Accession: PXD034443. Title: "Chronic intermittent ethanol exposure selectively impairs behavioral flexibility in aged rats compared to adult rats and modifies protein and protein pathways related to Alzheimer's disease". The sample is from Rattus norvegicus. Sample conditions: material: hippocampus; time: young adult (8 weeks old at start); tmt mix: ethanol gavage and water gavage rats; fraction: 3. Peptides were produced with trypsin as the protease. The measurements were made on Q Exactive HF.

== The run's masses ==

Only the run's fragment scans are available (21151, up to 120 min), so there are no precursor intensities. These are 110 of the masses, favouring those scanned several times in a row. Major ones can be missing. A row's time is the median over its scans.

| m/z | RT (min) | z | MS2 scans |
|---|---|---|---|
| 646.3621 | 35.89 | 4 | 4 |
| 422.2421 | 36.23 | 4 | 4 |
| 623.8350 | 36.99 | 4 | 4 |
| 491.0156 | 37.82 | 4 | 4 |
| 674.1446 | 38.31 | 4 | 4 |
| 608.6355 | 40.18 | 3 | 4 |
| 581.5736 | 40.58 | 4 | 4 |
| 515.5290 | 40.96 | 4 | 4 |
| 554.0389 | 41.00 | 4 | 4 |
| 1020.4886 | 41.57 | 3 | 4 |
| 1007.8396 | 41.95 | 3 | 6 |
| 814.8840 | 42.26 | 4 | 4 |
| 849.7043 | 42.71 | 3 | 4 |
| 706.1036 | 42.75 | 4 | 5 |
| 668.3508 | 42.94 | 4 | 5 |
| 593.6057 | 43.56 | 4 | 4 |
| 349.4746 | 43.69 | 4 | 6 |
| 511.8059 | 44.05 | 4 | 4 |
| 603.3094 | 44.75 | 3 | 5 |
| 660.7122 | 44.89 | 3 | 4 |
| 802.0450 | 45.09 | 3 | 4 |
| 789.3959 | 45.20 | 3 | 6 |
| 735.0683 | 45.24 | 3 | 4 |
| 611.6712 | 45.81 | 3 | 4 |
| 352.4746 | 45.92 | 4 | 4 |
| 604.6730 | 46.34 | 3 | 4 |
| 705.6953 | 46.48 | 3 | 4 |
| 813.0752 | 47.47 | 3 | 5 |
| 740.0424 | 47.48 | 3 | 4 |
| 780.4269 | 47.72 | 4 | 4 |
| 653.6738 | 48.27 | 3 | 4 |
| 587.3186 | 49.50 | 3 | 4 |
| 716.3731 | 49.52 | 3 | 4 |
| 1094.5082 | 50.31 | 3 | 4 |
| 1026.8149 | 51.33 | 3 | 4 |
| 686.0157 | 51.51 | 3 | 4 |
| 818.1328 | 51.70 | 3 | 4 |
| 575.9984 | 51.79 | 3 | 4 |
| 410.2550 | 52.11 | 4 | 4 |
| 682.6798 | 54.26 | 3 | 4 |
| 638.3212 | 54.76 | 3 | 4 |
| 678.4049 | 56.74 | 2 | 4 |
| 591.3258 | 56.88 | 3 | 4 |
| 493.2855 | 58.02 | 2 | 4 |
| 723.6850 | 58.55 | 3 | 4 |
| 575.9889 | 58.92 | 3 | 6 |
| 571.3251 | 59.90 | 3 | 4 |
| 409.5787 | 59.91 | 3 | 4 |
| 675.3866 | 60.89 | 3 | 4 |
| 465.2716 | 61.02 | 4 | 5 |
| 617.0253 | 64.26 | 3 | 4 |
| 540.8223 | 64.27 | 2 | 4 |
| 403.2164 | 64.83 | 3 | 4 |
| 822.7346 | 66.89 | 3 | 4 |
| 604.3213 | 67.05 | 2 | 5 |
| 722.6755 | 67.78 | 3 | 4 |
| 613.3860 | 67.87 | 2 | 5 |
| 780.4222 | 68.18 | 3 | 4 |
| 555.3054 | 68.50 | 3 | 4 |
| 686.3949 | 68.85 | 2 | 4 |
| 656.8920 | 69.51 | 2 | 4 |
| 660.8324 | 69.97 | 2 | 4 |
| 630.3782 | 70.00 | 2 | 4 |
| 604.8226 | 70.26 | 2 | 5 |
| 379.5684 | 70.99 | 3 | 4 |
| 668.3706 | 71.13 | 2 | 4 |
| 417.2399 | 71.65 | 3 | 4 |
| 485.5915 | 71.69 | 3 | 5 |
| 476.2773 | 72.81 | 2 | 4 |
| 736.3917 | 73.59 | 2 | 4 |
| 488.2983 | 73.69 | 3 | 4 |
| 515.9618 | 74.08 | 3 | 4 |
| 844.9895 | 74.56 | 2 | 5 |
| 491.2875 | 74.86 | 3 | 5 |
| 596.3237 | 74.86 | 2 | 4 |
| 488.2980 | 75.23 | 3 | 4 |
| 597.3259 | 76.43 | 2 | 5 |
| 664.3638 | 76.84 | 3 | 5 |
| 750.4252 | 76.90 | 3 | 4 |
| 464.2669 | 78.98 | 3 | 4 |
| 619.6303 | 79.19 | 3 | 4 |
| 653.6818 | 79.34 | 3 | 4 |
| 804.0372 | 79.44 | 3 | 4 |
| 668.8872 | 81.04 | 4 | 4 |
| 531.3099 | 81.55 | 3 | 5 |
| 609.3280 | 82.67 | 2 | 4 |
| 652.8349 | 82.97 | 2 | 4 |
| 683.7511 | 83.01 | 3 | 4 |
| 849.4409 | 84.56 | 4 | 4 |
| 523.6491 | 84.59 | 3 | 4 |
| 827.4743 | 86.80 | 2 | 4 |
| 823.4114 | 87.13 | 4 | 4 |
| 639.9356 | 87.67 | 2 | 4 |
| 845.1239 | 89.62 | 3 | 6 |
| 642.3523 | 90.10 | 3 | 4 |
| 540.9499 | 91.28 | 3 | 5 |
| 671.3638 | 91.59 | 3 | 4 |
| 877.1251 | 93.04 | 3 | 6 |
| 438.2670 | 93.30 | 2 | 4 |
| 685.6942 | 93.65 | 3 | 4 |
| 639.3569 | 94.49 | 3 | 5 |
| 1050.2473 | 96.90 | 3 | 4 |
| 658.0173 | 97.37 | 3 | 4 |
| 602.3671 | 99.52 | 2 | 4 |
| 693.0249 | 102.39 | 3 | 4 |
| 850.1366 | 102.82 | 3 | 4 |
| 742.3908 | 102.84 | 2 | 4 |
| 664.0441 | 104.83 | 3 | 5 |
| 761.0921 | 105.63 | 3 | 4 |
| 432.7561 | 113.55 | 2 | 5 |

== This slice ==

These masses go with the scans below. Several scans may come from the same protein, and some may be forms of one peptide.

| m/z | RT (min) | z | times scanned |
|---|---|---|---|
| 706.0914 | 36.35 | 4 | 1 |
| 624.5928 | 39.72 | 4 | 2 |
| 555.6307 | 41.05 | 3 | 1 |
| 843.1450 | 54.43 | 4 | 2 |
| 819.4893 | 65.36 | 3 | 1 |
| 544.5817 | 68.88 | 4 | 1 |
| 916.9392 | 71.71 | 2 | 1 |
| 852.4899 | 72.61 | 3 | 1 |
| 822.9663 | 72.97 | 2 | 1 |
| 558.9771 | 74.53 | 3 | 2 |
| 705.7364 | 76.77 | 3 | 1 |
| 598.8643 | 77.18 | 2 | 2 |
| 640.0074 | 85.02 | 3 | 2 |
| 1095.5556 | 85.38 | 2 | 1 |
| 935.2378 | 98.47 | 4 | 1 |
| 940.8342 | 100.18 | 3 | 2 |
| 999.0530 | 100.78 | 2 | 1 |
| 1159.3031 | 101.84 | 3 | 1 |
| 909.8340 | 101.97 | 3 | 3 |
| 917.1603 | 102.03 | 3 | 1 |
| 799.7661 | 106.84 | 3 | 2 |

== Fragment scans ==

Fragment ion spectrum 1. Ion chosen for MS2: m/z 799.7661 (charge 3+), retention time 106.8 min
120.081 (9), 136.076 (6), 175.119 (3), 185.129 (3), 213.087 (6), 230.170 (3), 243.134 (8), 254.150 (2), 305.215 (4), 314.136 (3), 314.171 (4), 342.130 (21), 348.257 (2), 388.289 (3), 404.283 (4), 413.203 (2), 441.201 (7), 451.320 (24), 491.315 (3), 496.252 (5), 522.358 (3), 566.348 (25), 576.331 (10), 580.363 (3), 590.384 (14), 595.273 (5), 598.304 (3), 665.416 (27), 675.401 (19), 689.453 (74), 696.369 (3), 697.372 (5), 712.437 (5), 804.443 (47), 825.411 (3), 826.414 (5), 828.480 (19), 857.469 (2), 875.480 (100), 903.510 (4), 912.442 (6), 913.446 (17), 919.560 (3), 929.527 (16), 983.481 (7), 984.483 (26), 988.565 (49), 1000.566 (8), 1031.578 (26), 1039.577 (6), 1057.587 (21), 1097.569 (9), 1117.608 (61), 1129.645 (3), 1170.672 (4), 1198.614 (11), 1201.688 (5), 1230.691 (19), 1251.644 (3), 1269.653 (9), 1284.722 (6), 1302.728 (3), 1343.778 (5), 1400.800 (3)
Explained peaks: 175.12 [y1], 496.25 [y4], 696.37 [y6], 825.41 [y7], 912.44 [y8], 983.48 [y9], 404.28 [b1], 491.32 [b2], 590.38 [b3], 689.45 [b4], 1129.65 [b8], 120.08 [immonium F], 305.22 [intact tag]
Interpretation: (tmtpro)-VSVVPDEVATIASEVTSFSR
Estimated probability: 99%
Protein: FAD synthase (rCG_62600, A6J6F7)

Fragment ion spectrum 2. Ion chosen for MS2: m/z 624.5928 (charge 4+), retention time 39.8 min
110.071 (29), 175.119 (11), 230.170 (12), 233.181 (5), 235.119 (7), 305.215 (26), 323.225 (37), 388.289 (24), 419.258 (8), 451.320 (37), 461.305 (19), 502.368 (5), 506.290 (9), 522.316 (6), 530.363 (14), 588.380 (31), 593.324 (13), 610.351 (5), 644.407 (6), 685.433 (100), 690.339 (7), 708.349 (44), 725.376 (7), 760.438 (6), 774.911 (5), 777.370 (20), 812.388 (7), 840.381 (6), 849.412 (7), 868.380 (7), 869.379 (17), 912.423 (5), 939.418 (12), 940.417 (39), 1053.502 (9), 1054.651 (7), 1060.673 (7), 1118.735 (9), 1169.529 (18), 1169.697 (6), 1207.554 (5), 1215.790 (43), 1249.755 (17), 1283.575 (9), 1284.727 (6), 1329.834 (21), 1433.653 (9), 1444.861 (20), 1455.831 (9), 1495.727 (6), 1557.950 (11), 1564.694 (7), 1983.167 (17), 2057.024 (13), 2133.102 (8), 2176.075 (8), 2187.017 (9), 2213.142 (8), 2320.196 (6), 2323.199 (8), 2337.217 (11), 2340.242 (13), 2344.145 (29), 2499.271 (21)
Explained peaks: 451.32 [y1], 588.38 [y2], 685.43 [y3], 419.26 [b1], 506.29 [b2], 593.32 [b3], 708.35 [b4], 868.38 [b5], 939.42 [b6], 690.34 [b4-H2O], 840.38 [a5], 644.41 [int. NPK(tmtpro)], 110.07 [immonium H], 305.22 [intact tag]
Interpretation: (tmtpro)-NSSDC(cam)AIDNPK(tmtpro)PHK(tmtpro)
Estimated probability: 99%
Protein: Transcriptional regulator ATRX (Atrx, A0A8I6GFB1)

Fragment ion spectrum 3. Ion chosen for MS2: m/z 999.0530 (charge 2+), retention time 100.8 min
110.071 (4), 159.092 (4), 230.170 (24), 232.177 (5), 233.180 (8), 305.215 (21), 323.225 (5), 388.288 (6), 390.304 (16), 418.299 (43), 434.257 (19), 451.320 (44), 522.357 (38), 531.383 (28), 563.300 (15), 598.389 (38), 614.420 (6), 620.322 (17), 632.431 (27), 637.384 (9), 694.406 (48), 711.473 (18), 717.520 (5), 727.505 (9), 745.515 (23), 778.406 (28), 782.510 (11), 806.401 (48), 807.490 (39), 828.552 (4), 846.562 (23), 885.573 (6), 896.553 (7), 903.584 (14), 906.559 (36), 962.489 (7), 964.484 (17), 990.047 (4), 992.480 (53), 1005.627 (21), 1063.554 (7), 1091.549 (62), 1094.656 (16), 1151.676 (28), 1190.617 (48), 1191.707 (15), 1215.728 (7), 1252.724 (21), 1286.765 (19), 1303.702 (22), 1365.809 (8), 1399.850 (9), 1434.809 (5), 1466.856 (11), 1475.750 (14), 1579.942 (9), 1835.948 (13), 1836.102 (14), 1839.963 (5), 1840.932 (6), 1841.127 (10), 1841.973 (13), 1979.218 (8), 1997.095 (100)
Explained peaks: 451.32 [y1], 522.36 [y2], 637.38 [y3], 694.41 [y4], 807.49 [y5], 906.56 [y6], 1005.63 [y7], 1191.71 [y8], 1434.81 [y10], 434.26 [b1], 563.30 [b2], 620.32 [b3], 806.40 [b4], 992.48 [b5], 1091.55 [b6], 1190.62 [b7], 1303.70 [b8], 1475.75 [b10], 778.41 [a4], 964.48 [a5], 1063.55 [a6], 990.05 [p-H2O(2+)], 1997.10 [p], 159.09 [immonium W], 305.22 [intact tag]
Interpretation: (tmtpro)-EEGWWVVIGDAK(tmtpro)
Estimated probability: 99%
Protein: U5 small nuclear ribonucleoprotein 200 kDa helicase (Snrnp200, F1LNJ2)

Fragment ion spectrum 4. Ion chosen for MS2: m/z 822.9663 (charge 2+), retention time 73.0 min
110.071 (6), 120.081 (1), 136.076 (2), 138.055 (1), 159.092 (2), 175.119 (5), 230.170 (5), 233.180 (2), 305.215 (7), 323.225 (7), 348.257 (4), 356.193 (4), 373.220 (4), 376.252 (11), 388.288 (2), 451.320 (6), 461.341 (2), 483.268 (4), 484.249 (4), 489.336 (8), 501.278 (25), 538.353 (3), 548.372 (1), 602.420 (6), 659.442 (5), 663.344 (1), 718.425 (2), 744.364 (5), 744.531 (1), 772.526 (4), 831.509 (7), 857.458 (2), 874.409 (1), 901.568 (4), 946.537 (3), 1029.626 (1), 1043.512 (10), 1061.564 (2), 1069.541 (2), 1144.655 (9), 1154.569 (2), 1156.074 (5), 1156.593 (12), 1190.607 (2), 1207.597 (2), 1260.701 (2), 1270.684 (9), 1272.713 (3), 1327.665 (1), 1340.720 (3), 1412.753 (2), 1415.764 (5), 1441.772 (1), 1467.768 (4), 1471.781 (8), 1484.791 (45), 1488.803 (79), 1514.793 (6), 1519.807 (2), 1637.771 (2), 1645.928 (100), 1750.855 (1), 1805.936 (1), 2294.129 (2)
Explained peaks: 175.12 [y1], 373.22 [y3], 501.28 [y4], 744.36 [y6], 1043.51 [y9], 1156.59 [y10], 376.25 [b1], 489.34 [b2], 602.42 [b3], 659.44 [b4], 772.53 [b5], 901.57 [b6], 1029.63 [b7], 1144.66 [b8], 1272.71 [b9], 356.19 [y3-NH3], 483.27 [y4-H2O], 484.25 [y4-NH3], 348.26 [a1], 461.34 [a2], 744.53 [a5], 305.22 [intact tag]
Interpretation: (tmtpro)-AILGLEQDQPTR
Estimated probability: 99%
Protein: Zinc finger protein ZPR1 (Zpr1, A6J476)

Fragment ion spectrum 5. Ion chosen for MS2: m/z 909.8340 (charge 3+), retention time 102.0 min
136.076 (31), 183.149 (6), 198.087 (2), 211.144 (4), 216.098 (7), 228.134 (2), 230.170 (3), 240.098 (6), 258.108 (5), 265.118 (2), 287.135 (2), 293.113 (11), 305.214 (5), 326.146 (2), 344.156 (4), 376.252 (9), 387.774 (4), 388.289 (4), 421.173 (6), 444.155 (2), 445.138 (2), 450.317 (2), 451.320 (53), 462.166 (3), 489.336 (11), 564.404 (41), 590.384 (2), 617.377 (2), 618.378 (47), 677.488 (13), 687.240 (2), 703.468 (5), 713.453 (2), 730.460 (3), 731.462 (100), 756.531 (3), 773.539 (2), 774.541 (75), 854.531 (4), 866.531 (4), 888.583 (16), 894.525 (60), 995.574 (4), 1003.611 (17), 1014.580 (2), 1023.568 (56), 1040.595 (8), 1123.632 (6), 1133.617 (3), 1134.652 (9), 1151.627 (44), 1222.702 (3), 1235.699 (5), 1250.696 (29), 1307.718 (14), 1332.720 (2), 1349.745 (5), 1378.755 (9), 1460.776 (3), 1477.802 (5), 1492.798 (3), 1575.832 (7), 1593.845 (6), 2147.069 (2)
Explained peaks: 451.32 [y1], 564.40 [y2], 677.49 [y3], 774.54 [y4], 387.77 [y4(2+)], 888.58 [y5], 1003.61 [y6], 1134.65 [y7], 1235.70 [y8], 1349.75 [y9], 1477.80 [y11], 376.25 [b1], 489.34 [b2], 618.38 [b3], 731.46 [b4], 894.53 [b5], 1023.57 [b6], 1151.63 [b7], 1250.70 [b8], 1307.72 [b9], 1378.76 [b10], 1492.80 [b11], 1593.85 [b12], 756.53 [y4-H2O], 1332.72 [y9-NH3], 1460.78 [y11-NH3], 713.45 [b4-H2O], 1133.62 [b7-H2O], 1575.83 [b12-H2O], 2147.07 [b17-NH3], 590.38 [a3], 703.47 [a4], 866.53 [a5], 995.57 [a6], 1123.63 [a7], 1222.70 [a8], 183.15 [int. PL-CO], 198.09 [int. NT-H2O], 211.14 [int. PL], 216.10 [int. NT], 228.13 [int. QV], 240.10 [int. EQ-H2O], 258.11 [int. EQ], 265.12 [int. YE-CO], 287.14 [int. ANT], 293.11 [int. YE], 344.16 [int. GANT], 421.17 [int. YEQ], 462.17 [int. NTMD], 136.08 [immonium Y], 305.21 [intact tag]
Interpretation: (tmtpro)-AIEIYEQVGANTMDNPLLK(tmtpro)
Estimated probability: 99%
Protein: Beta-soluble NSF attachment protein (Napb, P85969)

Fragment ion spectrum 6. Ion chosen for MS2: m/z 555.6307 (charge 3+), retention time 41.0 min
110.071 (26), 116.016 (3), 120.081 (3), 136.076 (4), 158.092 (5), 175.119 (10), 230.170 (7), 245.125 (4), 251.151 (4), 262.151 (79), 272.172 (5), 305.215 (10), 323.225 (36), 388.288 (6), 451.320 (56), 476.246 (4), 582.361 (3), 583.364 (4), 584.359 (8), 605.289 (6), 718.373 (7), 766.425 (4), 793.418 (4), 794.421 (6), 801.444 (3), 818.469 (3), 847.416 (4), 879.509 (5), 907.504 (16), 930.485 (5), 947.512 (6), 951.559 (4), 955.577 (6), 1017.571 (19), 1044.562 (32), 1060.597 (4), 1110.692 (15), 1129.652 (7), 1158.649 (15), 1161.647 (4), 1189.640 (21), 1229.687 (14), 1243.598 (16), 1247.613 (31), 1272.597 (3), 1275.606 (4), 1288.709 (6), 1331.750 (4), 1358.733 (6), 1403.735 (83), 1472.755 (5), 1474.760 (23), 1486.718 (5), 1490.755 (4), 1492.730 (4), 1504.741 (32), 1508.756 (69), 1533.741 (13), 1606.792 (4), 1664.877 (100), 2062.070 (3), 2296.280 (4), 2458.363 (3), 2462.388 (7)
Explained peaks: 175.12 [y1], 262.15 [y2], 476.25 [y4], 605.29 [y5], 718.37 [y6], 847.42 [y7], 818.47 [b4], 947.51 [b5], 1060.60 [b6], 1189.64 [b7], 1288.71 [b8], 1403.74 [b9], 1490.76 [b10], 158.09 [y1-NH3], 245.13 [y2-NH3], 1243.60 [y10-H2O], 801.44 [b4-NH3], 930.49 [b5-NH3], 1472.76 [b10-H2O], 1161.65 [a7], 1664.88 [p], 305.22 [intact tag]
Interpretation: (tmtpro)-VREEEIEVDSR
Estimated probability: 99%
Protein: Nucleolar and coiled-body phosphoprotein 1 (Nolc1, P41777)

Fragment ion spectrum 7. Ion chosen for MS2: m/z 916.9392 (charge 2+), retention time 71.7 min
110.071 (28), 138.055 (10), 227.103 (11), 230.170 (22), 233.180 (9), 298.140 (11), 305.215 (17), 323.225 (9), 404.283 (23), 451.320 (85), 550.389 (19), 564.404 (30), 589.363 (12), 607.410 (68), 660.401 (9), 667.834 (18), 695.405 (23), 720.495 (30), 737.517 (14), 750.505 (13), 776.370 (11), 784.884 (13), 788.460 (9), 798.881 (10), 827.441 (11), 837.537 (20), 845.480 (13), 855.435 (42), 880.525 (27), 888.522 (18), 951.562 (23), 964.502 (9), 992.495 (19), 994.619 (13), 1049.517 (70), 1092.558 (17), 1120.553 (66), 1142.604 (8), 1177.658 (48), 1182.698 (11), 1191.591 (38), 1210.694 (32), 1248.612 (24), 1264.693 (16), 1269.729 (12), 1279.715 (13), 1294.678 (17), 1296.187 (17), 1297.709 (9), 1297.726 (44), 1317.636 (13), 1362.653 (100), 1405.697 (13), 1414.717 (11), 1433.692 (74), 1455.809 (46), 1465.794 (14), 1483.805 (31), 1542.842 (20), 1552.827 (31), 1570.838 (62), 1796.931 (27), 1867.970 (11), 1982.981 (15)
Explained peaks: 695.41 [b4], 855.44 [b5], 992.50 [b6], 1049.52 [b7], 1120.55 [b8], 1191.59 [b9], 1248.61 [b10], 1362.65 [b11], 1433.69 [b12], 798.88 [b13(2+)], 827.44 [a5], 964.50 [a6], 1092.56 [a8], 1405.70 [a12], 110.07 [immonium H], 305.22 [intact tag]
Interpretation: (tmtpro)-GYGLC(cam)HGAAGNAYAF
Estimated probability: 99%
Protein: Glutathione S-transferase LANCL1 (Lancl1, Q9QX69)

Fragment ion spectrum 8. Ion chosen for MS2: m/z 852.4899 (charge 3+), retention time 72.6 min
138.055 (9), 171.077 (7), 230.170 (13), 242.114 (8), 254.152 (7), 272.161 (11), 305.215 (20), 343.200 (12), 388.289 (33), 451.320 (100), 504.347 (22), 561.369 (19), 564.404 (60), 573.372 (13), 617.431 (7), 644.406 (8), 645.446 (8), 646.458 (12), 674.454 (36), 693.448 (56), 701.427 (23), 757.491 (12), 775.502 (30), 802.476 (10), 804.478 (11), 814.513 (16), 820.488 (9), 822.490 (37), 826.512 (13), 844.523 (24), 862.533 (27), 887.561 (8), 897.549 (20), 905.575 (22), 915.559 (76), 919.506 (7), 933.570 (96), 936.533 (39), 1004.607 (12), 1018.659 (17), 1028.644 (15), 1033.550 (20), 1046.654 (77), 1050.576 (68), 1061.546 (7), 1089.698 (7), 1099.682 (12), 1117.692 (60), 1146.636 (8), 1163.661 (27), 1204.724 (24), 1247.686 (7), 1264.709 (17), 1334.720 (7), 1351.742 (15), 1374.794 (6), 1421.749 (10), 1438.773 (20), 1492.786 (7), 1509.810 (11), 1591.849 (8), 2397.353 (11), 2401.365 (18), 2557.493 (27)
Explained peaks: 451.32 [y1], 564.40 [y2], 693.45 [y3], 822.49 [y4], 936.53 [y5], 1050.58 [y6], 1163.66 [y7], 1264.71 [y8], 1351.74 [y9], 1438.77 [y10], 1509.81 [y11], 504.35 [b2], 561.37 [b3], 674.45 [b4], 775.50 [b5], 862.53 [b6], 933.57 [b7], 1046.65 [b8], 1117.69 [b9], 1204.72 [b10], 804.48 [y4-H2O], 919.51 [y5-NH3], 1033.55 [y6-NH3], 1146.64 [y7-NH3], 1247.69 [y8-NH3], 1334.72 [y9-NH3], 1421.75 [y10-NH3], 1492.79 [y11-NH3], 757.49 [b5-H2O], 844.52 [b6-H2O], 915.56 [b7-H2O], 1028.64 [b8-H2O], 1099.68 [b9-H2O], 1374.79 [b12-H2O], 646.46 [a4], 905.58 [a7], 1018.66 [a8], 1089.70 [a9], 254.15 [int. GIT-H2O], 272.16 [int. GIT], 343.20 [int. AGIT], 305.22 [intact tag]
Interpretation: K(tmtpro)AGITSALASSTLNNEELK(tmtpro)
Estimated probability: 95%
Protein: Protein unc-13 homolog A (Unc13a, Q62768)

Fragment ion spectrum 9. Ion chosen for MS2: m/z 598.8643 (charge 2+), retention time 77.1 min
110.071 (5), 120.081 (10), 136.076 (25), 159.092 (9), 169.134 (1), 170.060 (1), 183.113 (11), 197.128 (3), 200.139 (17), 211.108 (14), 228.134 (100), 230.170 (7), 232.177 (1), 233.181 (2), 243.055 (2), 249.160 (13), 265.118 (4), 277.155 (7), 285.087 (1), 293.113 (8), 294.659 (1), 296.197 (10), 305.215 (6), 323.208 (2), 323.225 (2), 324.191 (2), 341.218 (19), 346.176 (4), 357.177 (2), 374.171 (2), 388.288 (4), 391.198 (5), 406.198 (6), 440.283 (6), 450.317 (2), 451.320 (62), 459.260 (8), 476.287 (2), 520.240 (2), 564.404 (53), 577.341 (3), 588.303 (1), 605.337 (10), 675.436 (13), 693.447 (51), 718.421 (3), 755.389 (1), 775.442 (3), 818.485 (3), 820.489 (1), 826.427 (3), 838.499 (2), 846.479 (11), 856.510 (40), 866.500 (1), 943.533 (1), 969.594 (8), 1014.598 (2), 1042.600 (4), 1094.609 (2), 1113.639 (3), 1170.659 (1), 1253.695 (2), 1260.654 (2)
Explained peaks: 451.32 [y1], 564.40 [y2], 693.45 [y3], 856.51 [y4], 969.59 [y5], 228.13 [b2], 341.22 [b3], 675.44 [y3-H2O], 838.50 [y4-H2O], 211.11 [b2-NH3], 323.21 [b3-H2O], 324.19 [b3-NH3], 200.14 [a2], 249.16 [int. LY-CO], 265.12 [int. YE-CO], 277.16 [int. LY], 293.11 [int. YE], 391.20 [int. NLY], 406.20 [int. LYE], 520.24 [int. NLYE], 136.08 [immonium Y], 305.22 [intact tag]
Interpretation: LNLYELK(tmtpro)
Estimated probability: 98%
Protein: Proteasome subunit beta type-3 (Psmb3, P40112)

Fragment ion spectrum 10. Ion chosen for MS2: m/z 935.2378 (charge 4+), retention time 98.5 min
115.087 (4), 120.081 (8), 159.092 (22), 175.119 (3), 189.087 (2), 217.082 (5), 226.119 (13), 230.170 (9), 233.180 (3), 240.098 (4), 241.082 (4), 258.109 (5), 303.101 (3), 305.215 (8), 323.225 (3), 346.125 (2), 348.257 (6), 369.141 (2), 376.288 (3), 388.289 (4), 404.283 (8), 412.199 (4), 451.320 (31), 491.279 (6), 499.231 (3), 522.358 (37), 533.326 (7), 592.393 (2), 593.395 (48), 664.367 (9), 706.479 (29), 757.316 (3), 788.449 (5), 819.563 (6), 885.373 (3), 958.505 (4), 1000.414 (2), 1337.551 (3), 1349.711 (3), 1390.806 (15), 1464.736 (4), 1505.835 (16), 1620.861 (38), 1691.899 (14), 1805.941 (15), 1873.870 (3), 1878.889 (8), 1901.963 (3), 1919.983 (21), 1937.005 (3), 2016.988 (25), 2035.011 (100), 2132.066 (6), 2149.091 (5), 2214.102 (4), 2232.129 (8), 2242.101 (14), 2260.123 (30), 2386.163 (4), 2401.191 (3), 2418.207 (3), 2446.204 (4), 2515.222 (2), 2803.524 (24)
Explained peaks: 451.32 [y1], 522.36 [y2], 593.40 [y3], 706.48 [y4], 819.56 [y5], 404.28 [b1], 533.33 [b2], 664.37 [b3], 958.51 [b5], 1390.81 [b6], 1505.84 [b7], 1620.86 [b8], 1691.90 [b9], 1805.94 [b10], 1919.98 [b11], 2035.01 [b12], 2132.07 [b13], 2260.12 [b14], 2446.20 [b15], 1901.96 [b11-H2O], 2016.99 [b12-H2O], 2242.10 [b14-H2O], 2515.22 [b16-H2O], 376.29 [a1], 2232.13 [a14], 2418.21 [a15], 189.09 [int. SE-CO], 217.08 [int. SE], 226.12 [int. PQ], 240.10 [int. EQ-H2O], 258.11 [int. EQ], 346.13 [int. SEE], 412.20 [int. PQW], 499.23 [int. PQWS], 757.32 [int. PQWSEE], 120.08 [immonium F], 159.09 [immonium W], 305.22 [intact tag]
Interpretation: (tmtpro)-VEMFFK(tmtpro)DDANNDPQWSEEQLIAAK(tmtpro)
Estimated probability: 99%
Protein: Bifunctional phosphoribosylaminoimidazole carboxylase/phosphoribosylaminoimidazole succinocarboxamide synthetase (Paics, P51583)

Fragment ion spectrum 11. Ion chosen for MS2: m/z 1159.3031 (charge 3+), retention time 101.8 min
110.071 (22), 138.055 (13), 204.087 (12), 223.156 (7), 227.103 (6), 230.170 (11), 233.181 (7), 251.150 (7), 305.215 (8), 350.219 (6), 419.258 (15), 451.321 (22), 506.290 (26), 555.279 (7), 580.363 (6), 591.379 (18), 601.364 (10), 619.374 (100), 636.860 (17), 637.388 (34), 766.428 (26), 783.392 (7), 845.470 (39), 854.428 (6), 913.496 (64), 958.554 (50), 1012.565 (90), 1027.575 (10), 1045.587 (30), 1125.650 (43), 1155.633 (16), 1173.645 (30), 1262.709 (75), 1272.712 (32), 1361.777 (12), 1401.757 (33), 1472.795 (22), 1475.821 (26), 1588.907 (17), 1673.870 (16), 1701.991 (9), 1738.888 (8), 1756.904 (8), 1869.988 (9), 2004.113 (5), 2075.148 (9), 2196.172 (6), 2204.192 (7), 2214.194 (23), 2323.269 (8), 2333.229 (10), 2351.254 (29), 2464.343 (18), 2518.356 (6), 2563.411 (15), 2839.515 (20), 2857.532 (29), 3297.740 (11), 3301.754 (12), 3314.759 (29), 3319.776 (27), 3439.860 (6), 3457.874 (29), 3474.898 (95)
Explained peaks: 451.32 [y1], 580.36 [y2], 637.39 [y3], 766.43 [y4], 913.50 [y5], 1012.57 [y6], 1125.65 [y7], 1262.71 [y8], 1361.78 [y9], 1475.82 [y10], 1588.91 [y11], 1701.99 [y12], 2004.11 [y15], 2075.15 [y16], 2204.19 [y17], 2518.36 [y20], 2857.53 [y23], 419.26 [b1], 506.29 [b2], 619.37 [b3], 845.47 [b5], 958.55 [b6], 1045.59 [b7], 1173.65 [b8], 1272.71 [b9], 1401.76 [b10], 1472.80 [b11], 1673.87 [b13], 2214.19 [b18], 2351.25 [b19], 2464.34 [b20], 2563.41 [b21], 2839.52 [b23], 601.36 [b3-H2O], 1027.58 [b7-H2O], 1155.63 [b8-H2O], 1756.90 [b14-H2O], 1869.99 [b15-H2O], 2196.17 [b18-H2O], 2333.23 [b19-H2O], 591.38 [a3], 2323.27 [a19], 223.16 [int. HI-CO], 227.10 [int. PE], 251.15 [int. HI], 350.22 [int. VHI], 555.28 [int. PELSQ], 110.07 [immonium H], 305.22 [intact tag]
Interpretation: (tmtpro)-NSLPELSQVEANSTLLNVHIVFEGEK(tmtpro)
Estimated probability: 99%
Protein: Cysteine and histidine-rich domain-containing protein 1 (Chordc1, D4A4T9)

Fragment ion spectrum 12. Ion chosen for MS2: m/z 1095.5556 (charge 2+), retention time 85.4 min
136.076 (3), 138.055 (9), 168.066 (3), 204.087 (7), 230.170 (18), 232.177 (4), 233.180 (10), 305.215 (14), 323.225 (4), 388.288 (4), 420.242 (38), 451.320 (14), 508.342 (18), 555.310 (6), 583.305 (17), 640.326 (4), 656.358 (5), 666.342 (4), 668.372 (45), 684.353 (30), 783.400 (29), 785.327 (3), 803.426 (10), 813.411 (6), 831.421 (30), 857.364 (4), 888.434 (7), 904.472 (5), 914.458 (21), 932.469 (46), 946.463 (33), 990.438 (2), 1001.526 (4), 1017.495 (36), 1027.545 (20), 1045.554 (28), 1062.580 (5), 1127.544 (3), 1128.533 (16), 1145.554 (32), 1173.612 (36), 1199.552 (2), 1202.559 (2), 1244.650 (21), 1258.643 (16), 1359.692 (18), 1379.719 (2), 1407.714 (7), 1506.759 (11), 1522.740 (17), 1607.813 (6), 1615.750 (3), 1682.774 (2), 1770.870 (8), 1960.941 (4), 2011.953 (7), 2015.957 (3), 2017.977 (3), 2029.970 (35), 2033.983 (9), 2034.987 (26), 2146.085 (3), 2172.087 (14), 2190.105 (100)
Explained peaks: 451.32 [y1], 508.34 [y2], 668.37 [y3], 783.40 [y4], 946.46 [y5], 1017.50 [y6], 1145.55 [y7], 1258.64 [y8], 1359.69 [y9], 1506.76 [y10], 1607.81 [y11], 1770.87 [y12], 420.24 [b1], 583.31 [b2], 684.35 [b3], 831.42 [b4], 932.47 [b5], 1045.55 [b6], 1173.61 [b7], 1244.65 [b8], 1407.71 [b9], 1522.74 [b10], 1682.77 [b11], 1127.54 [y7-H2O], 1128.53 [y7-NH3], 666.34 [b3-H2O], 813.41 [b4-H2O], 914.46 [b5-H2O], 1027.55 [b6-H2O], 555.31 [a2], 656.36 [a3], 803.43 [a4], 904.47 [a5], 1379.72 [a9], 2190.11 [p], 136.08 [immonium Y], 305.22 [intact tag]
Interpretation: (tmtpro)-DYTFTIQAYDC(cam)GK(tmtpro)
Estimated probability: 99%
Protein: Calsyntenin-1 (Clstn1, Q6Q0N0)

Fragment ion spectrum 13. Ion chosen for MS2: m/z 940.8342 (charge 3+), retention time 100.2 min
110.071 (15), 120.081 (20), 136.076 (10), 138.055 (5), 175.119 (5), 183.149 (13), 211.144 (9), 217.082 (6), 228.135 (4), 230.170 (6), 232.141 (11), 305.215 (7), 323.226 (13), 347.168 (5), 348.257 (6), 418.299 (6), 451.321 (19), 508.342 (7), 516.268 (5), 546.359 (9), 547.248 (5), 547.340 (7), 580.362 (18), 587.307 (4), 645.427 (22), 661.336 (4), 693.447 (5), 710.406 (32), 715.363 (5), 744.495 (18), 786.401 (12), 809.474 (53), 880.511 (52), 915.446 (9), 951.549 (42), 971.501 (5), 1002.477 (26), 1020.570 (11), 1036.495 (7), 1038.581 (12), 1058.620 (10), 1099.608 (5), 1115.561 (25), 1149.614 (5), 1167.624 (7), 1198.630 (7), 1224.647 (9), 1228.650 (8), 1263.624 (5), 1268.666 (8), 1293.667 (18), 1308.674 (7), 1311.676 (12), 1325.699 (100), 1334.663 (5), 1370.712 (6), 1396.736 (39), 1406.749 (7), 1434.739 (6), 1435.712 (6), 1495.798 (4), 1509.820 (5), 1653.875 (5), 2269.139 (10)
Explained peaks: 175.12 [y1], 232.14 [y2], 516.27 [y4], 587.31 [y5], 715.36 [y6], 786.40 [y7], 915.45 [y8], 1002.48 [y9], 1115.56 [y10], 1228.65 [y11], 1325.70 [y12], 1396.74 [y13], 1509.82 [y14], 1653.88 [y16], 547.34 [b2], 710.41 [b3], 809.47 [b4], 880.51 [b5], 951.55 [b6], 1038.58 [b7], 1167.62 [b8], 1224.65 [b9], 1311.68 [b10], 1495.80 [b12], 1308.67 [y12-NH3], 1020.57 [b7-H2O], 1149.61 [b8-H2O], 1293.67 [b10-H2O], 1406.75 [b11-H2O], 183.15 [int. PI-CO], 211.14 [int. PI], 217.08 [int. SE], 110.07 [immonium H], 120.08 [immonium F], 136.08 [immonium Y], 305.22 [intact tag]
Interpretation: (tmtpro)-ELYVAASEGSIAPILSEAQAHFGR
Estimated probability: 95%
Protein: FAD synthase (rCG_62600, A6J6F7)

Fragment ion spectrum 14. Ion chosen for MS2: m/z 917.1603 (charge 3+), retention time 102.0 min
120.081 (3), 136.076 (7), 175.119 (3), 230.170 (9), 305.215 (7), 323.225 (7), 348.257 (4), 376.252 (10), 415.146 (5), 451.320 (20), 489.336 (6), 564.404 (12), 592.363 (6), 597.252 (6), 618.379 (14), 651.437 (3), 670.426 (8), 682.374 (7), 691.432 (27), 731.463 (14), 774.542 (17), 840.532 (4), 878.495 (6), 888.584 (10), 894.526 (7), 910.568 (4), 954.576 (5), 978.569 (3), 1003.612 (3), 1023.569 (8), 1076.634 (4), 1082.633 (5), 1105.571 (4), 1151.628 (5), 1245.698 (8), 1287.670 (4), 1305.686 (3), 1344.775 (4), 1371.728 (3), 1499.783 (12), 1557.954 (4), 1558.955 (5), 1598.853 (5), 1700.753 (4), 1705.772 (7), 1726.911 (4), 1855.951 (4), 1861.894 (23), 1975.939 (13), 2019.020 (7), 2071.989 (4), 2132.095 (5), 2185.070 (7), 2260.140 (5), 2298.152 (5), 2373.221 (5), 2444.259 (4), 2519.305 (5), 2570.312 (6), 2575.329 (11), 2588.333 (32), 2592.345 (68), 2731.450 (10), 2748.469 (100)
Against scan 5, the neutral mass is about 21.98 Da heavier. Recurring here: scan 5's b4, b5, b6, b7, y1, y2, y4 and y5. Moved by the same mass: that scan's y9 to 1371.73, y11 to 1499.78.
Explained peaks: 451.32 [y1], 564.40 [y2], 774.54 [y4], 888.58 [y5], 1371.73 [y9], 1499.78 [y11], 1598.85 [y12], 1726.91 [y13], 1855.95 [y14], 2019.02 [y15], 2132.10 [y16], 376.25 [b1], 489.34 [b2], 618.38 [b3], 731.46 [b4], 894.53 [b5], 1023.57 [b6], 1151.63 [b7], 1861.89 [b14], 1975.94 [b15], 348.26 [a1], 136.08 [immonium Y], 305.22 [intact tag]
Interpretation: (tmtpro)-AIEIYEQVGANTMDNPLLK(tmtpro) and a sodium ion in place of a proton (+21.982 Da), position not fixed by the fragments
Estimated probability: 90%
Protein: Beta-soluble NSF attachment protein (Napb, P85969)

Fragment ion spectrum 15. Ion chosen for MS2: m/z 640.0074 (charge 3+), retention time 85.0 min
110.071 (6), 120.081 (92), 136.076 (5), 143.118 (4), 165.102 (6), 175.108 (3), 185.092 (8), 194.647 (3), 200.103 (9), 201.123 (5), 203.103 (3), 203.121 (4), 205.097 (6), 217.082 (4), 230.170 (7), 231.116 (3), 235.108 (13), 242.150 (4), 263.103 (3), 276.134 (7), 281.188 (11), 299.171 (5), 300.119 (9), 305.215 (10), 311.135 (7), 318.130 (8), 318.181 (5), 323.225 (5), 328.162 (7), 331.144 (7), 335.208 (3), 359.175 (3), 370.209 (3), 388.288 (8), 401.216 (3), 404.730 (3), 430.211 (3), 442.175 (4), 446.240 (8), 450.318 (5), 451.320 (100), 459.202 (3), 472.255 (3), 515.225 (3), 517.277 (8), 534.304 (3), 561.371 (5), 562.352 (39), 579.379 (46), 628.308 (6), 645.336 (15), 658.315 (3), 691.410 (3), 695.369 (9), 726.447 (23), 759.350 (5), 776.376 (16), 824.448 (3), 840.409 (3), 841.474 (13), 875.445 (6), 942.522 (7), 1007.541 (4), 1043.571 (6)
Explained peaks: 451.32 [y1], 579.38 [y2], 726.45 [y3], 841.47 [y4], 942.52 [y5], 1043.57 [y6], 205.10 [b2], 318.18 [b3], 446.24 [b4], 517.28 [b5], 645.34 [b6], 776.38 [b7], 875.45 [b8], 561.37 [y2-H2O], 562.35 [y2-NH3], 824.45 [y4-NH3], 628.31 [b6-NH3], 759.35 [b7-NH3], 175.11 [int. TT-CO], 185.09 [int. TT-H2O], 200.10 [int. QA], 201.12 [int. VT], 203.10 [int. TT], 203.12 [int. MV-CO], 217.08 [int. TD], 231.12 [int. MV], 235.11 [int. DF-CO], 242.15 [int. IQ], 263.10 [int. DF], 276.13 [int. FQ], 299.17 [int. GIQ], 300.12 [int. TTD-H2O], 318.13 [int. TTD], 328.16 [int. QAQ], 331.14 [int. AQM], 359.18 [int. QMV], 370.21 [int. GIQA], 430.21 [int. AQMV], 459.20 [int. QAQM], 120.08 [immonium F], 305.22 [intact tag]
Interpretation: FGIQAQMVTTDFQK(tmtpro)
Estimated probability: 99%
Protein: Proteasome subunit beta type-3 (Psmb3, P40112)

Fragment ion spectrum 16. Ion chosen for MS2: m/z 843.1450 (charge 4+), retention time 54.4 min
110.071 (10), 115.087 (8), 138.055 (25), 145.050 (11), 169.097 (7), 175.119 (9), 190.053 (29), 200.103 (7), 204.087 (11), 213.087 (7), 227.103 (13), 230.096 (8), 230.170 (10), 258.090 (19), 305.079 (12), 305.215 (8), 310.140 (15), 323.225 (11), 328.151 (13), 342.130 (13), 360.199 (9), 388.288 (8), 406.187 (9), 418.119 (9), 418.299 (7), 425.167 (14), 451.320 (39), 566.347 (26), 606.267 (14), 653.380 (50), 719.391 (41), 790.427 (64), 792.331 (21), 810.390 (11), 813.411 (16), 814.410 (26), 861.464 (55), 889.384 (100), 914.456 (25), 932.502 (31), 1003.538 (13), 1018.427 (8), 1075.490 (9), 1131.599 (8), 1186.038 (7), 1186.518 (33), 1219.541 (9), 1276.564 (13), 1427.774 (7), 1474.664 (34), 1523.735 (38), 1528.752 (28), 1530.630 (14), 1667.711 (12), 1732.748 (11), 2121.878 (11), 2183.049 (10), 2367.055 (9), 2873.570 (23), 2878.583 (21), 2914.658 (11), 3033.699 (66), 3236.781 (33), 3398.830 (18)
Explained peaks: 175.12 [y1], 406.19 [y3], 606.27 [y5], 792.33 [y7], 889.38 [y8], 1018.43 [y9], 1186.52 [y11], 1667.71 [y16], 1219.54 [y24(2+)], 418.30 [b1], 719.39 [b4], 790.43 [b5], 861.46 [b6], 932.50 [b7], 1003.54 [b8], 1131.60 [b9], 2121.88 [y21-H2O], 310.14 [int. TEP-H2O], 328.15 [int. TEP], 110.07 [immonium H], 305.22 [intact tag]
Interpretation: (tmtpro)-LGEDAAAAQVQDGTAHGGTEPAEPGEAEAC(cam)R
Estimated probability: 99%
Protein: Testis-specific Y-encoded-like protein 5 (Tspyl5, D3ZLU5)

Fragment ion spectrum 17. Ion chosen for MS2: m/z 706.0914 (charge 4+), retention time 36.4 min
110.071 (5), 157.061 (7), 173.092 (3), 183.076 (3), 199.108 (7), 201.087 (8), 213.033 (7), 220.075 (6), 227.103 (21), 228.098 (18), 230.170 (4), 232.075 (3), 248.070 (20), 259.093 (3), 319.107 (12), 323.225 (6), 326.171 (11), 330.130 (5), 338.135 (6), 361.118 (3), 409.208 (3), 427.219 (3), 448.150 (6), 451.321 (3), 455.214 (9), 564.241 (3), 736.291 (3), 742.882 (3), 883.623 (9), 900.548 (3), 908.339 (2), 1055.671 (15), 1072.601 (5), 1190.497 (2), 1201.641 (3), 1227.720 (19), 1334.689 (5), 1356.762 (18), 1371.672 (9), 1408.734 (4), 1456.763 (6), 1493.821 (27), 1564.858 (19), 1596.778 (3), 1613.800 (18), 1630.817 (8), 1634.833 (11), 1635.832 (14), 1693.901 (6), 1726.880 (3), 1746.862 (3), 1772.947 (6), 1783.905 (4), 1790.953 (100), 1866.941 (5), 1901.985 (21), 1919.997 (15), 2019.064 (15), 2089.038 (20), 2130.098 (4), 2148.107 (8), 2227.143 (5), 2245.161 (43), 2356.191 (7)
Explained peaks: 451.32 [y1], 883.62 [y2], 1055.67 [y4], 1227.72 [y6], 1356.76 [y7], 1493.82 [y8], 1564.86 [y9], 1693.90 [y10], 1790.95 [y11], 1920.00 [y12], 2019.06 [y13], 2148.11 [y14], 2245.16 [y15], 248.07 [b2], 319.11 [b3], 448.15 [b4], 1772.95 [y11-H2O], 1901.99 [y12-H2O], 2130.10 [y14-H2O], 2227.14 [y15-H2O], 2356.19 [y16-H2O], 220.08 [a2], 173.09 [int. AE-CO], 183.08 [int. AE-H2O], 199.11 [int. EP-CO], 201.09 [int. AE], 227.10 [int. EP], 232.08 [int. C(cam)A], 259.09 [int. EE], 326.17 [int. PEV], 330.13 [int. AEE], 361.12 [int. C(cam)AE], 455.21 [int. EPEV], 564.24 [int. PEAHE], 110.07 [immonium H]
Interpretation: SC(cam)AEEPEVEPEAHEGDGDK(tmtpro)K(tmtpro)
Estimated probability: 99%
Protein: Hepatoma-derived growth factor (Hdgf, Q8VHK7)

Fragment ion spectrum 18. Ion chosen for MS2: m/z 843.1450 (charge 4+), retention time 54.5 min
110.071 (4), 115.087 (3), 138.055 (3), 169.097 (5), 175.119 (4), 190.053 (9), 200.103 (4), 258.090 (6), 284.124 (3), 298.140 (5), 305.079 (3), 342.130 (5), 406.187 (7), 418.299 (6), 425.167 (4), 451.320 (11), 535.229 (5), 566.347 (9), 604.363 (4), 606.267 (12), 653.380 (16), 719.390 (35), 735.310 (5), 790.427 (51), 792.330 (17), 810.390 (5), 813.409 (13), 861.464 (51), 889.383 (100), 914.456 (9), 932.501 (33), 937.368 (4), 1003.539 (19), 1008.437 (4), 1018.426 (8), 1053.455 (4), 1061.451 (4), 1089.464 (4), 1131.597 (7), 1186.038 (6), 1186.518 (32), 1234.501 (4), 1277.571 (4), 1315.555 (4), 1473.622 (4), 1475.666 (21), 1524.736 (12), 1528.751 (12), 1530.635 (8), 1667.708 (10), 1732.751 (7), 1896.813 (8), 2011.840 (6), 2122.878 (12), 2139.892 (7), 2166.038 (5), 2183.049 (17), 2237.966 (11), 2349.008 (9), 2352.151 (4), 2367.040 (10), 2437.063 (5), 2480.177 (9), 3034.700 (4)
Same precursor as scan 16 and at about the same time. Shared peaks include scan 16's y1, y3, y5, y7, y8, y9, y11 and y16.
Explained peaks: 175.12 [y1], 406.19 [y3], 535.23 [y4], 606.27 [y5], 735.31 [y6], 792.33 [y7], 889.38 [y8], 1018.43 [y9], 1089.46 [y10], 1186.52 [y11], 1315.56 [y12], 1473.62 [y14], 1667.71 [y16], 1896.81 [y19], 2011.84 [y20], 2139.89 [y21], 2367.04 [y23], 418.30 [b1], 604.36 [b3], 719.39 [b4], 790.43 [b5], 861.46 [b6], 932.50 [b7], 1003.54 [b8], 1131.60 [b9], 2352.15 [b22], 2122.88 [y21-NH3], 1061.45 [y21-H2O(2+)], 2349.01 [y23-H2O], 2166.04 [b20-H2O], 169.10 [int. PA], 200.10 [int. AQ], 284.12 [int. EPG], 298.14 [int. EPA], 110.07 [immonium H]
Interpretation: (tmtpro)-LGEDAAAAQVQDGTAHGGTEPAEPGEAEAC(cam)R
Estimated probability: 99%
Protein: Testis-specific Y-encoded-like protein 5 (Tspyl5, D3ZLU5)

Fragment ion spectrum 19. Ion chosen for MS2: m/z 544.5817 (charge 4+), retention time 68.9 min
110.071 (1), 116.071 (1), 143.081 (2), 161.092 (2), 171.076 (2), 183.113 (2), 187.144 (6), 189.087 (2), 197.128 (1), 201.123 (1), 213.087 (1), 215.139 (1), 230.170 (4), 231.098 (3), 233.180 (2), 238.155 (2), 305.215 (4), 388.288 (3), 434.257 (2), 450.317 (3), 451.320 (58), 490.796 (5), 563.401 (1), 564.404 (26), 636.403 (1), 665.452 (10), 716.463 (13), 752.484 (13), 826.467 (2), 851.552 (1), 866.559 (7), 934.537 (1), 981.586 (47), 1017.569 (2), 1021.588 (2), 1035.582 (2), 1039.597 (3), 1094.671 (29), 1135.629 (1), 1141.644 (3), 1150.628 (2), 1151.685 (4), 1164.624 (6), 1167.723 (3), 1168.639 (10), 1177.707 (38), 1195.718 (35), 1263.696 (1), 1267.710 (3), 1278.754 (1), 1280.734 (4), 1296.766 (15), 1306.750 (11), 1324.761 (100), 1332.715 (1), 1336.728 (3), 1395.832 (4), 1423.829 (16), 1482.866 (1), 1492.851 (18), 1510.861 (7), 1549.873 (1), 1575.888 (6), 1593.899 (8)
Explained peaks: 451.32 [y1], 564.40 [y2], 665.45 [y3], 752.48 [y4], 851.55 [y5], 434.26 [b1], 866.56 [b2], 981.59 [b3], 1094.67 [b4], 1195.72 [b5], 1324.76 [b6], 1423.83 [b7], 1510.86 [b8], 1177.71 [b5-H2O], 1306.75 [b6-H2O], 1492.85 [b8-H2O], 1593.90 [b9-H2O], 1167.72 [a5], 1296.77 [a6], 1395.83 [a7], 1482.87 [a8], 161.09 [int. ST-CO], 171.08 [int. ST-H2O], 187.14 [int. LT-CO], 189.09 [int. ST], 197.13 [int. LT-H2O], 213.09 [int. TE-H2O], 215.14 [int. LT], 231.10 [int. TE], 305.22 [intact tag]
Interpretation: (tmtpro)-EK(tmtpro)DLTEVSTLK(tmtpro)
Estimated probability: 99%
Protein: DCC-interacting protein 13-beta (Appl2, B4F779)

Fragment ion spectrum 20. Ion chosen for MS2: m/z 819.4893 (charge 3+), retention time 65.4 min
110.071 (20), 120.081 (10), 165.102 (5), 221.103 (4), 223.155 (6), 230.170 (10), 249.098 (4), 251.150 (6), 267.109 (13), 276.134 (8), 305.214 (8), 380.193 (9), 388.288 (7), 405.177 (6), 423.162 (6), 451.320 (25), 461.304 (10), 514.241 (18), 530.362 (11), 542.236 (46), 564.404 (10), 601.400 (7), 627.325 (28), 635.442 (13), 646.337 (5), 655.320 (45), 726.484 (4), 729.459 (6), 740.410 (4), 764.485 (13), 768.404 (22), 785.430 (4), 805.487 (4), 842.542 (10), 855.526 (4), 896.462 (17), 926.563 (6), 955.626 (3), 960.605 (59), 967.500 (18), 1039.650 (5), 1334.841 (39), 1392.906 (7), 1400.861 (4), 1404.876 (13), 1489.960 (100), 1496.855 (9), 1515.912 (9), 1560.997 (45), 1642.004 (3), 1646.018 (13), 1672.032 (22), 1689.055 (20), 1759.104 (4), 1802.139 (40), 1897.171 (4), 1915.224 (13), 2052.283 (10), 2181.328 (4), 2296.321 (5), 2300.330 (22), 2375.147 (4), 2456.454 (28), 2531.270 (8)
Explained peaks: 451.32 [y1], 564.40 [y2], 635.44 [y3], 764.49 [y4], 960.61 [y6], 1392.91 [y7], 1489.96 [y8], 1561.00 [y9], 1689.06 [y10], 1802.14 [y11], 1915.22 [y12], 2052.28 [y13], 2181.33 [y14], 276.13 [b2], 405.18 [b3], 542.24 [b4], 655.32 [b5], 768.40 [b6], 896.46 [b7], 967.50 [b8], 1496.86 [b10], 1672.03 [y10-NH3], 514.24 [a4], 627.33 [a5], 740.41 [a6], 2456.45 [p], 223.16 [int. HI-CO], 249.10 [int. EH-H2O], 251.15 [int. HI], 267.11 [int. EH], 380.19 [int. EHI], 530.36 [int. PK(tmtpro)], 601.40 [int. APK(tmtpro)], 726.48 [int. PK(tmtpro)PV], 729.46 [int. QAPK(tmtpro)], 855.53 [int. PK(tmtpro)PVE], 926.56 [int. PK(tmtpro)PVEA], 110.07 [immonium H], 120.08 [immonium F], 305.21 [intact tag]
Interpretation: FQEHIIQAPK(tmtpro)PVEAIK(tmtpro)
Estimated probability: 99%
Protein: Cysteine and histidine-rich domain-containing protein 1 (Chordc1, D4A4T9)

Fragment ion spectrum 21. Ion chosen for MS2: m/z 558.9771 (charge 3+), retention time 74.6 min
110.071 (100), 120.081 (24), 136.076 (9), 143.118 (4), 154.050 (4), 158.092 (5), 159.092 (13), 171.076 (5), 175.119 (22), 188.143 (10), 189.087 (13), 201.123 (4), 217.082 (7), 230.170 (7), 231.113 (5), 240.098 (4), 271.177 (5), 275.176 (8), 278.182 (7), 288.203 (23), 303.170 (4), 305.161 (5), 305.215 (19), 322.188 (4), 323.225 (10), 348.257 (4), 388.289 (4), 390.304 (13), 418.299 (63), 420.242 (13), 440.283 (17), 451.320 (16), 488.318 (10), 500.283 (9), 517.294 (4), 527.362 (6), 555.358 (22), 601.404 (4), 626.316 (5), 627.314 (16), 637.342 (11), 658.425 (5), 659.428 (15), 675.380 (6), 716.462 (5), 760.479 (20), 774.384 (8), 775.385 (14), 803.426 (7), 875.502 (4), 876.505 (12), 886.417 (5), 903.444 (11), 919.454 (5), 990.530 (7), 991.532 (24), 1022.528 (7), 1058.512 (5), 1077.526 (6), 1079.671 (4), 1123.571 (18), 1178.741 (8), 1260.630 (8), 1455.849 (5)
Explained peaks: 175.12 [y1], 288.20 [y2], 488.32 [y4], 601.40 [y5], 658.43 [y6], 418.30 [b1], 555.36 [b2], 278.18 [b2(2+)], 158.09 [y1-NH3], 271.18 [y2-NH3], 390.30 [a1], 527.36 [a2], 110.07 [immonium H], 305.22 [intact tag]
Interpretation: (tmtpro)-IHMDDTGLTVLR
Estimated probability: 99%
Protein: Protein unc-13 homolog A (Unc13a, Q62768)

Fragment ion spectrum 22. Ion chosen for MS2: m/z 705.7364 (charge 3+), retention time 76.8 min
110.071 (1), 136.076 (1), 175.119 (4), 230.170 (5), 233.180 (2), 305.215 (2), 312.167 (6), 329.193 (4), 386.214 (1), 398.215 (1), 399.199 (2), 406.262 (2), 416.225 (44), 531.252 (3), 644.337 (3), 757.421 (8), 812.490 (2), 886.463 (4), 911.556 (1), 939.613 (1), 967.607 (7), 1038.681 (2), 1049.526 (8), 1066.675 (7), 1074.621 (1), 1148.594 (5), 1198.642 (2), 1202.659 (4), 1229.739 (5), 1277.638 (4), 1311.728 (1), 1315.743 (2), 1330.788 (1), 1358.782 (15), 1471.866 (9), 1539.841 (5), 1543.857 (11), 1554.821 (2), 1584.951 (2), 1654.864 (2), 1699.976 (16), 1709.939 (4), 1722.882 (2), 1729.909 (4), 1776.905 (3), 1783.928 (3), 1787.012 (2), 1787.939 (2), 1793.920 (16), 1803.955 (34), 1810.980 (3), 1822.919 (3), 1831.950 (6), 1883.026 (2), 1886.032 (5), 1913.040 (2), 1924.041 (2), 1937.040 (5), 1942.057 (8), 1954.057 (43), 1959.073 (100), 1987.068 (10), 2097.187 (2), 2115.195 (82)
Explained peaks: 175.12 [y1], 329.19 [y3], 416.23 [y4], 531.25 [y5], 644.34 [y6], 757.42 [y7], 886.46 [y8], 1049.53 [y9], 1148.59 [y10], 1277.64 [y11], 1709.94 [y12], 406.26 [b1], 967.61 [b3], 1066.68 [b4], 1229.74 [b5], 1358.78 [b6], 1471.87 [b7], 1584.95 [b8], 1699.98 [b9], 1787.01 [b10], 312.17 [y3-NH3], 398.22 [y4-H2O], 399.20 [y4-NH3], 1924.04 [b12-NH3], 939.61 [a3], 1038.68 [a4], 1330.79 [a6], 2115.20 [p], 136.08 [immonium Y], 305.22 [intact tag]
Interpretation: (tmtpro)-TK(tmtpro)EVYELLDSPGR
Estimated probability: 99%
Protein: Bifunctional phosphoribosylaminoimidazole carboxylase/phosphoribosylaminoimidazole succinocarboxamide synthetase (Paics, P51583)

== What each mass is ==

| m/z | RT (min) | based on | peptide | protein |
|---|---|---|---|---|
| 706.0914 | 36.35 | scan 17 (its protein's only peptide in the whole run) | SC(cam)AEEPEVEPEAHEGDGDK(tmtpro)K(tmtpro) | Hdgf (rests on one peptide) |
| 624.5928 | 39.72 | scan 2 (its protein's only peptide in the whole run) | (tmtpro)-NSSDC(cam)AIDNPK(tmtpro)PHK(tmtpro) | Atrx (rests on one peptide) |
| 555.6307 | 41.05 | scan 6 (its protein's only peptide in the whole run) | (tmtpro)-VREEEIEVDSR | Nolc1 (rests on one peptide) |
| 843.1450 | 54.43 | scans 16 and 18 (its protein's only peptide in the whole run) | (tmtpro)-LGEDAAAAQVQDGTAHGGTEPAEPGEAEAC(cam)R | Tspyl5 (rests on one peptide) |
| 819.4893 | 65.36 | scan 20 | FQEHIIQAPK(tmtpro)PVEAIK(tmtpro) | Chordc1 |
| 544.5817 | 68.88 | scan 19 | (tmtpro)-EK(tmtpro)DLTEVSTLK(tmtpro) | Appl2 |
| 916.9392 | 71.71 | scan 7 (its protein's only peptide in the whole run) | (tmtpro)-GYGLC(cam)HGAAGNAYAF | Lancl1 (rests on one peptide) |
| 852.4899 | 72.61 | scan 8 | K(tmtpro)AGITSALASSTLNNEELK(tmtpro) | Unc13a |
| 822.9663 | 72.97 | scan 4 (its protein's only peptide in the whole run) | (tmtpro)-AILGLEQDQPTR | Zpr1 (rests on one peptide) |
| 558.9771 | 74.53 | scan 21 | (tmtpro)-IHMDDTGLTVLR | Unc13a |
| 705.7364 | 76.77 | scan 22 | (tmtpro)-TK(tmtpro)EVYELLDSPGR | Paics |
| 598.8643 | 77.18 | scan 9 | LNLYELK(tmtpro) | Psmb3 |
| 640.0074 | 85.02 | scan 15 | FGIQAQMVTTDFQK(tmtpro) | Psmb3 |
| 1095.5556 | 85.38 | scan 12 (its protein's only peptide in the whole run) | (tmtpro)-DYTFTIQAYDC(cam)GK(tmtpro) | Clstn1 (rests on one peptide) |
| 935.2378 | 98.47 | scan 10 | (tmtpro)-VEMFFK(tmtpro)DDANNDPQWSEEQLIAAK(tmtpro) | Paics |
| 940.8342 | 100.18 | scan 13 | (tmtpro)-ELYVAASEGSIAPILSEAQAHFGR | FAD synthase (A6J6F7) |
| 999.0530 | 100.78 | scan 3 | (tmtpro)-EEGWWVVIGDAK(tmtpro) | Snrnp200 |
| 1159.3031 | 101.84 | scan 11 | (tmtpro)-NSLPELSQVEANSTLLNVHIVFEGEK(tmtpro) | Chordc1 |
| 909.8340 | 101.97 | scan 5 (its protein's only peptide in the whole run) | (tmtpro)-AIEIYEQVGANTMDNPLLK(tmtpro) | Napb (rests on one peptide) |
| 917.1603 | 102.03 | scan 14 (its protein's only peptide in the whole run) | (tmtpro)-AIEIYEQVGANTMDNPLLK(tmtpro) + a sodium ion in place of a proton (+21.982 Da) (site open) | Napb (rests on one peptide) |
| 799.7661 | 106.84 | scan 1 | (tmtpro)-VSVVPDEVATIASEVTSFSR | FAD synthase (A6J6F7) |

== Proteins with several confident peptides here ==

- Scans 1 and 13: 2 peptides of FAD synthase (rCG_62600, A6J6F7). These scans cover residues 52-71 and 186-209 of its 552 residues.
- Scans 8 and 21: 2 peptides of Protein unc-13 homolog A (Unc13a, Q62768). These scans cover residues 528-546 and 1691-1702 of its 1735 residues.
- Scans 9 and 15: 2 peptides of Proteasome subunit beta type-3 (Psmb3, P40112). These scans cover residues 28-41 and 71-77 of its 205 residues.
- Scans 10 and 22: 2 peptides of Bifunctional phosphoribosylaminoimidazole carboxylase/phosphoribosylaminoimidazole succinocarboxamide synthetase (Paics, P51583). These scans cover residues 18-30 and 126-149 of its 425 residues.
- Scans 11 and 20: 2 peptides of Cysteine and histidine-rich domain-containing protein 1 (Chordc1, D4A4T9). These scans cover residues 92-107 and 249-274 of its 331 residues.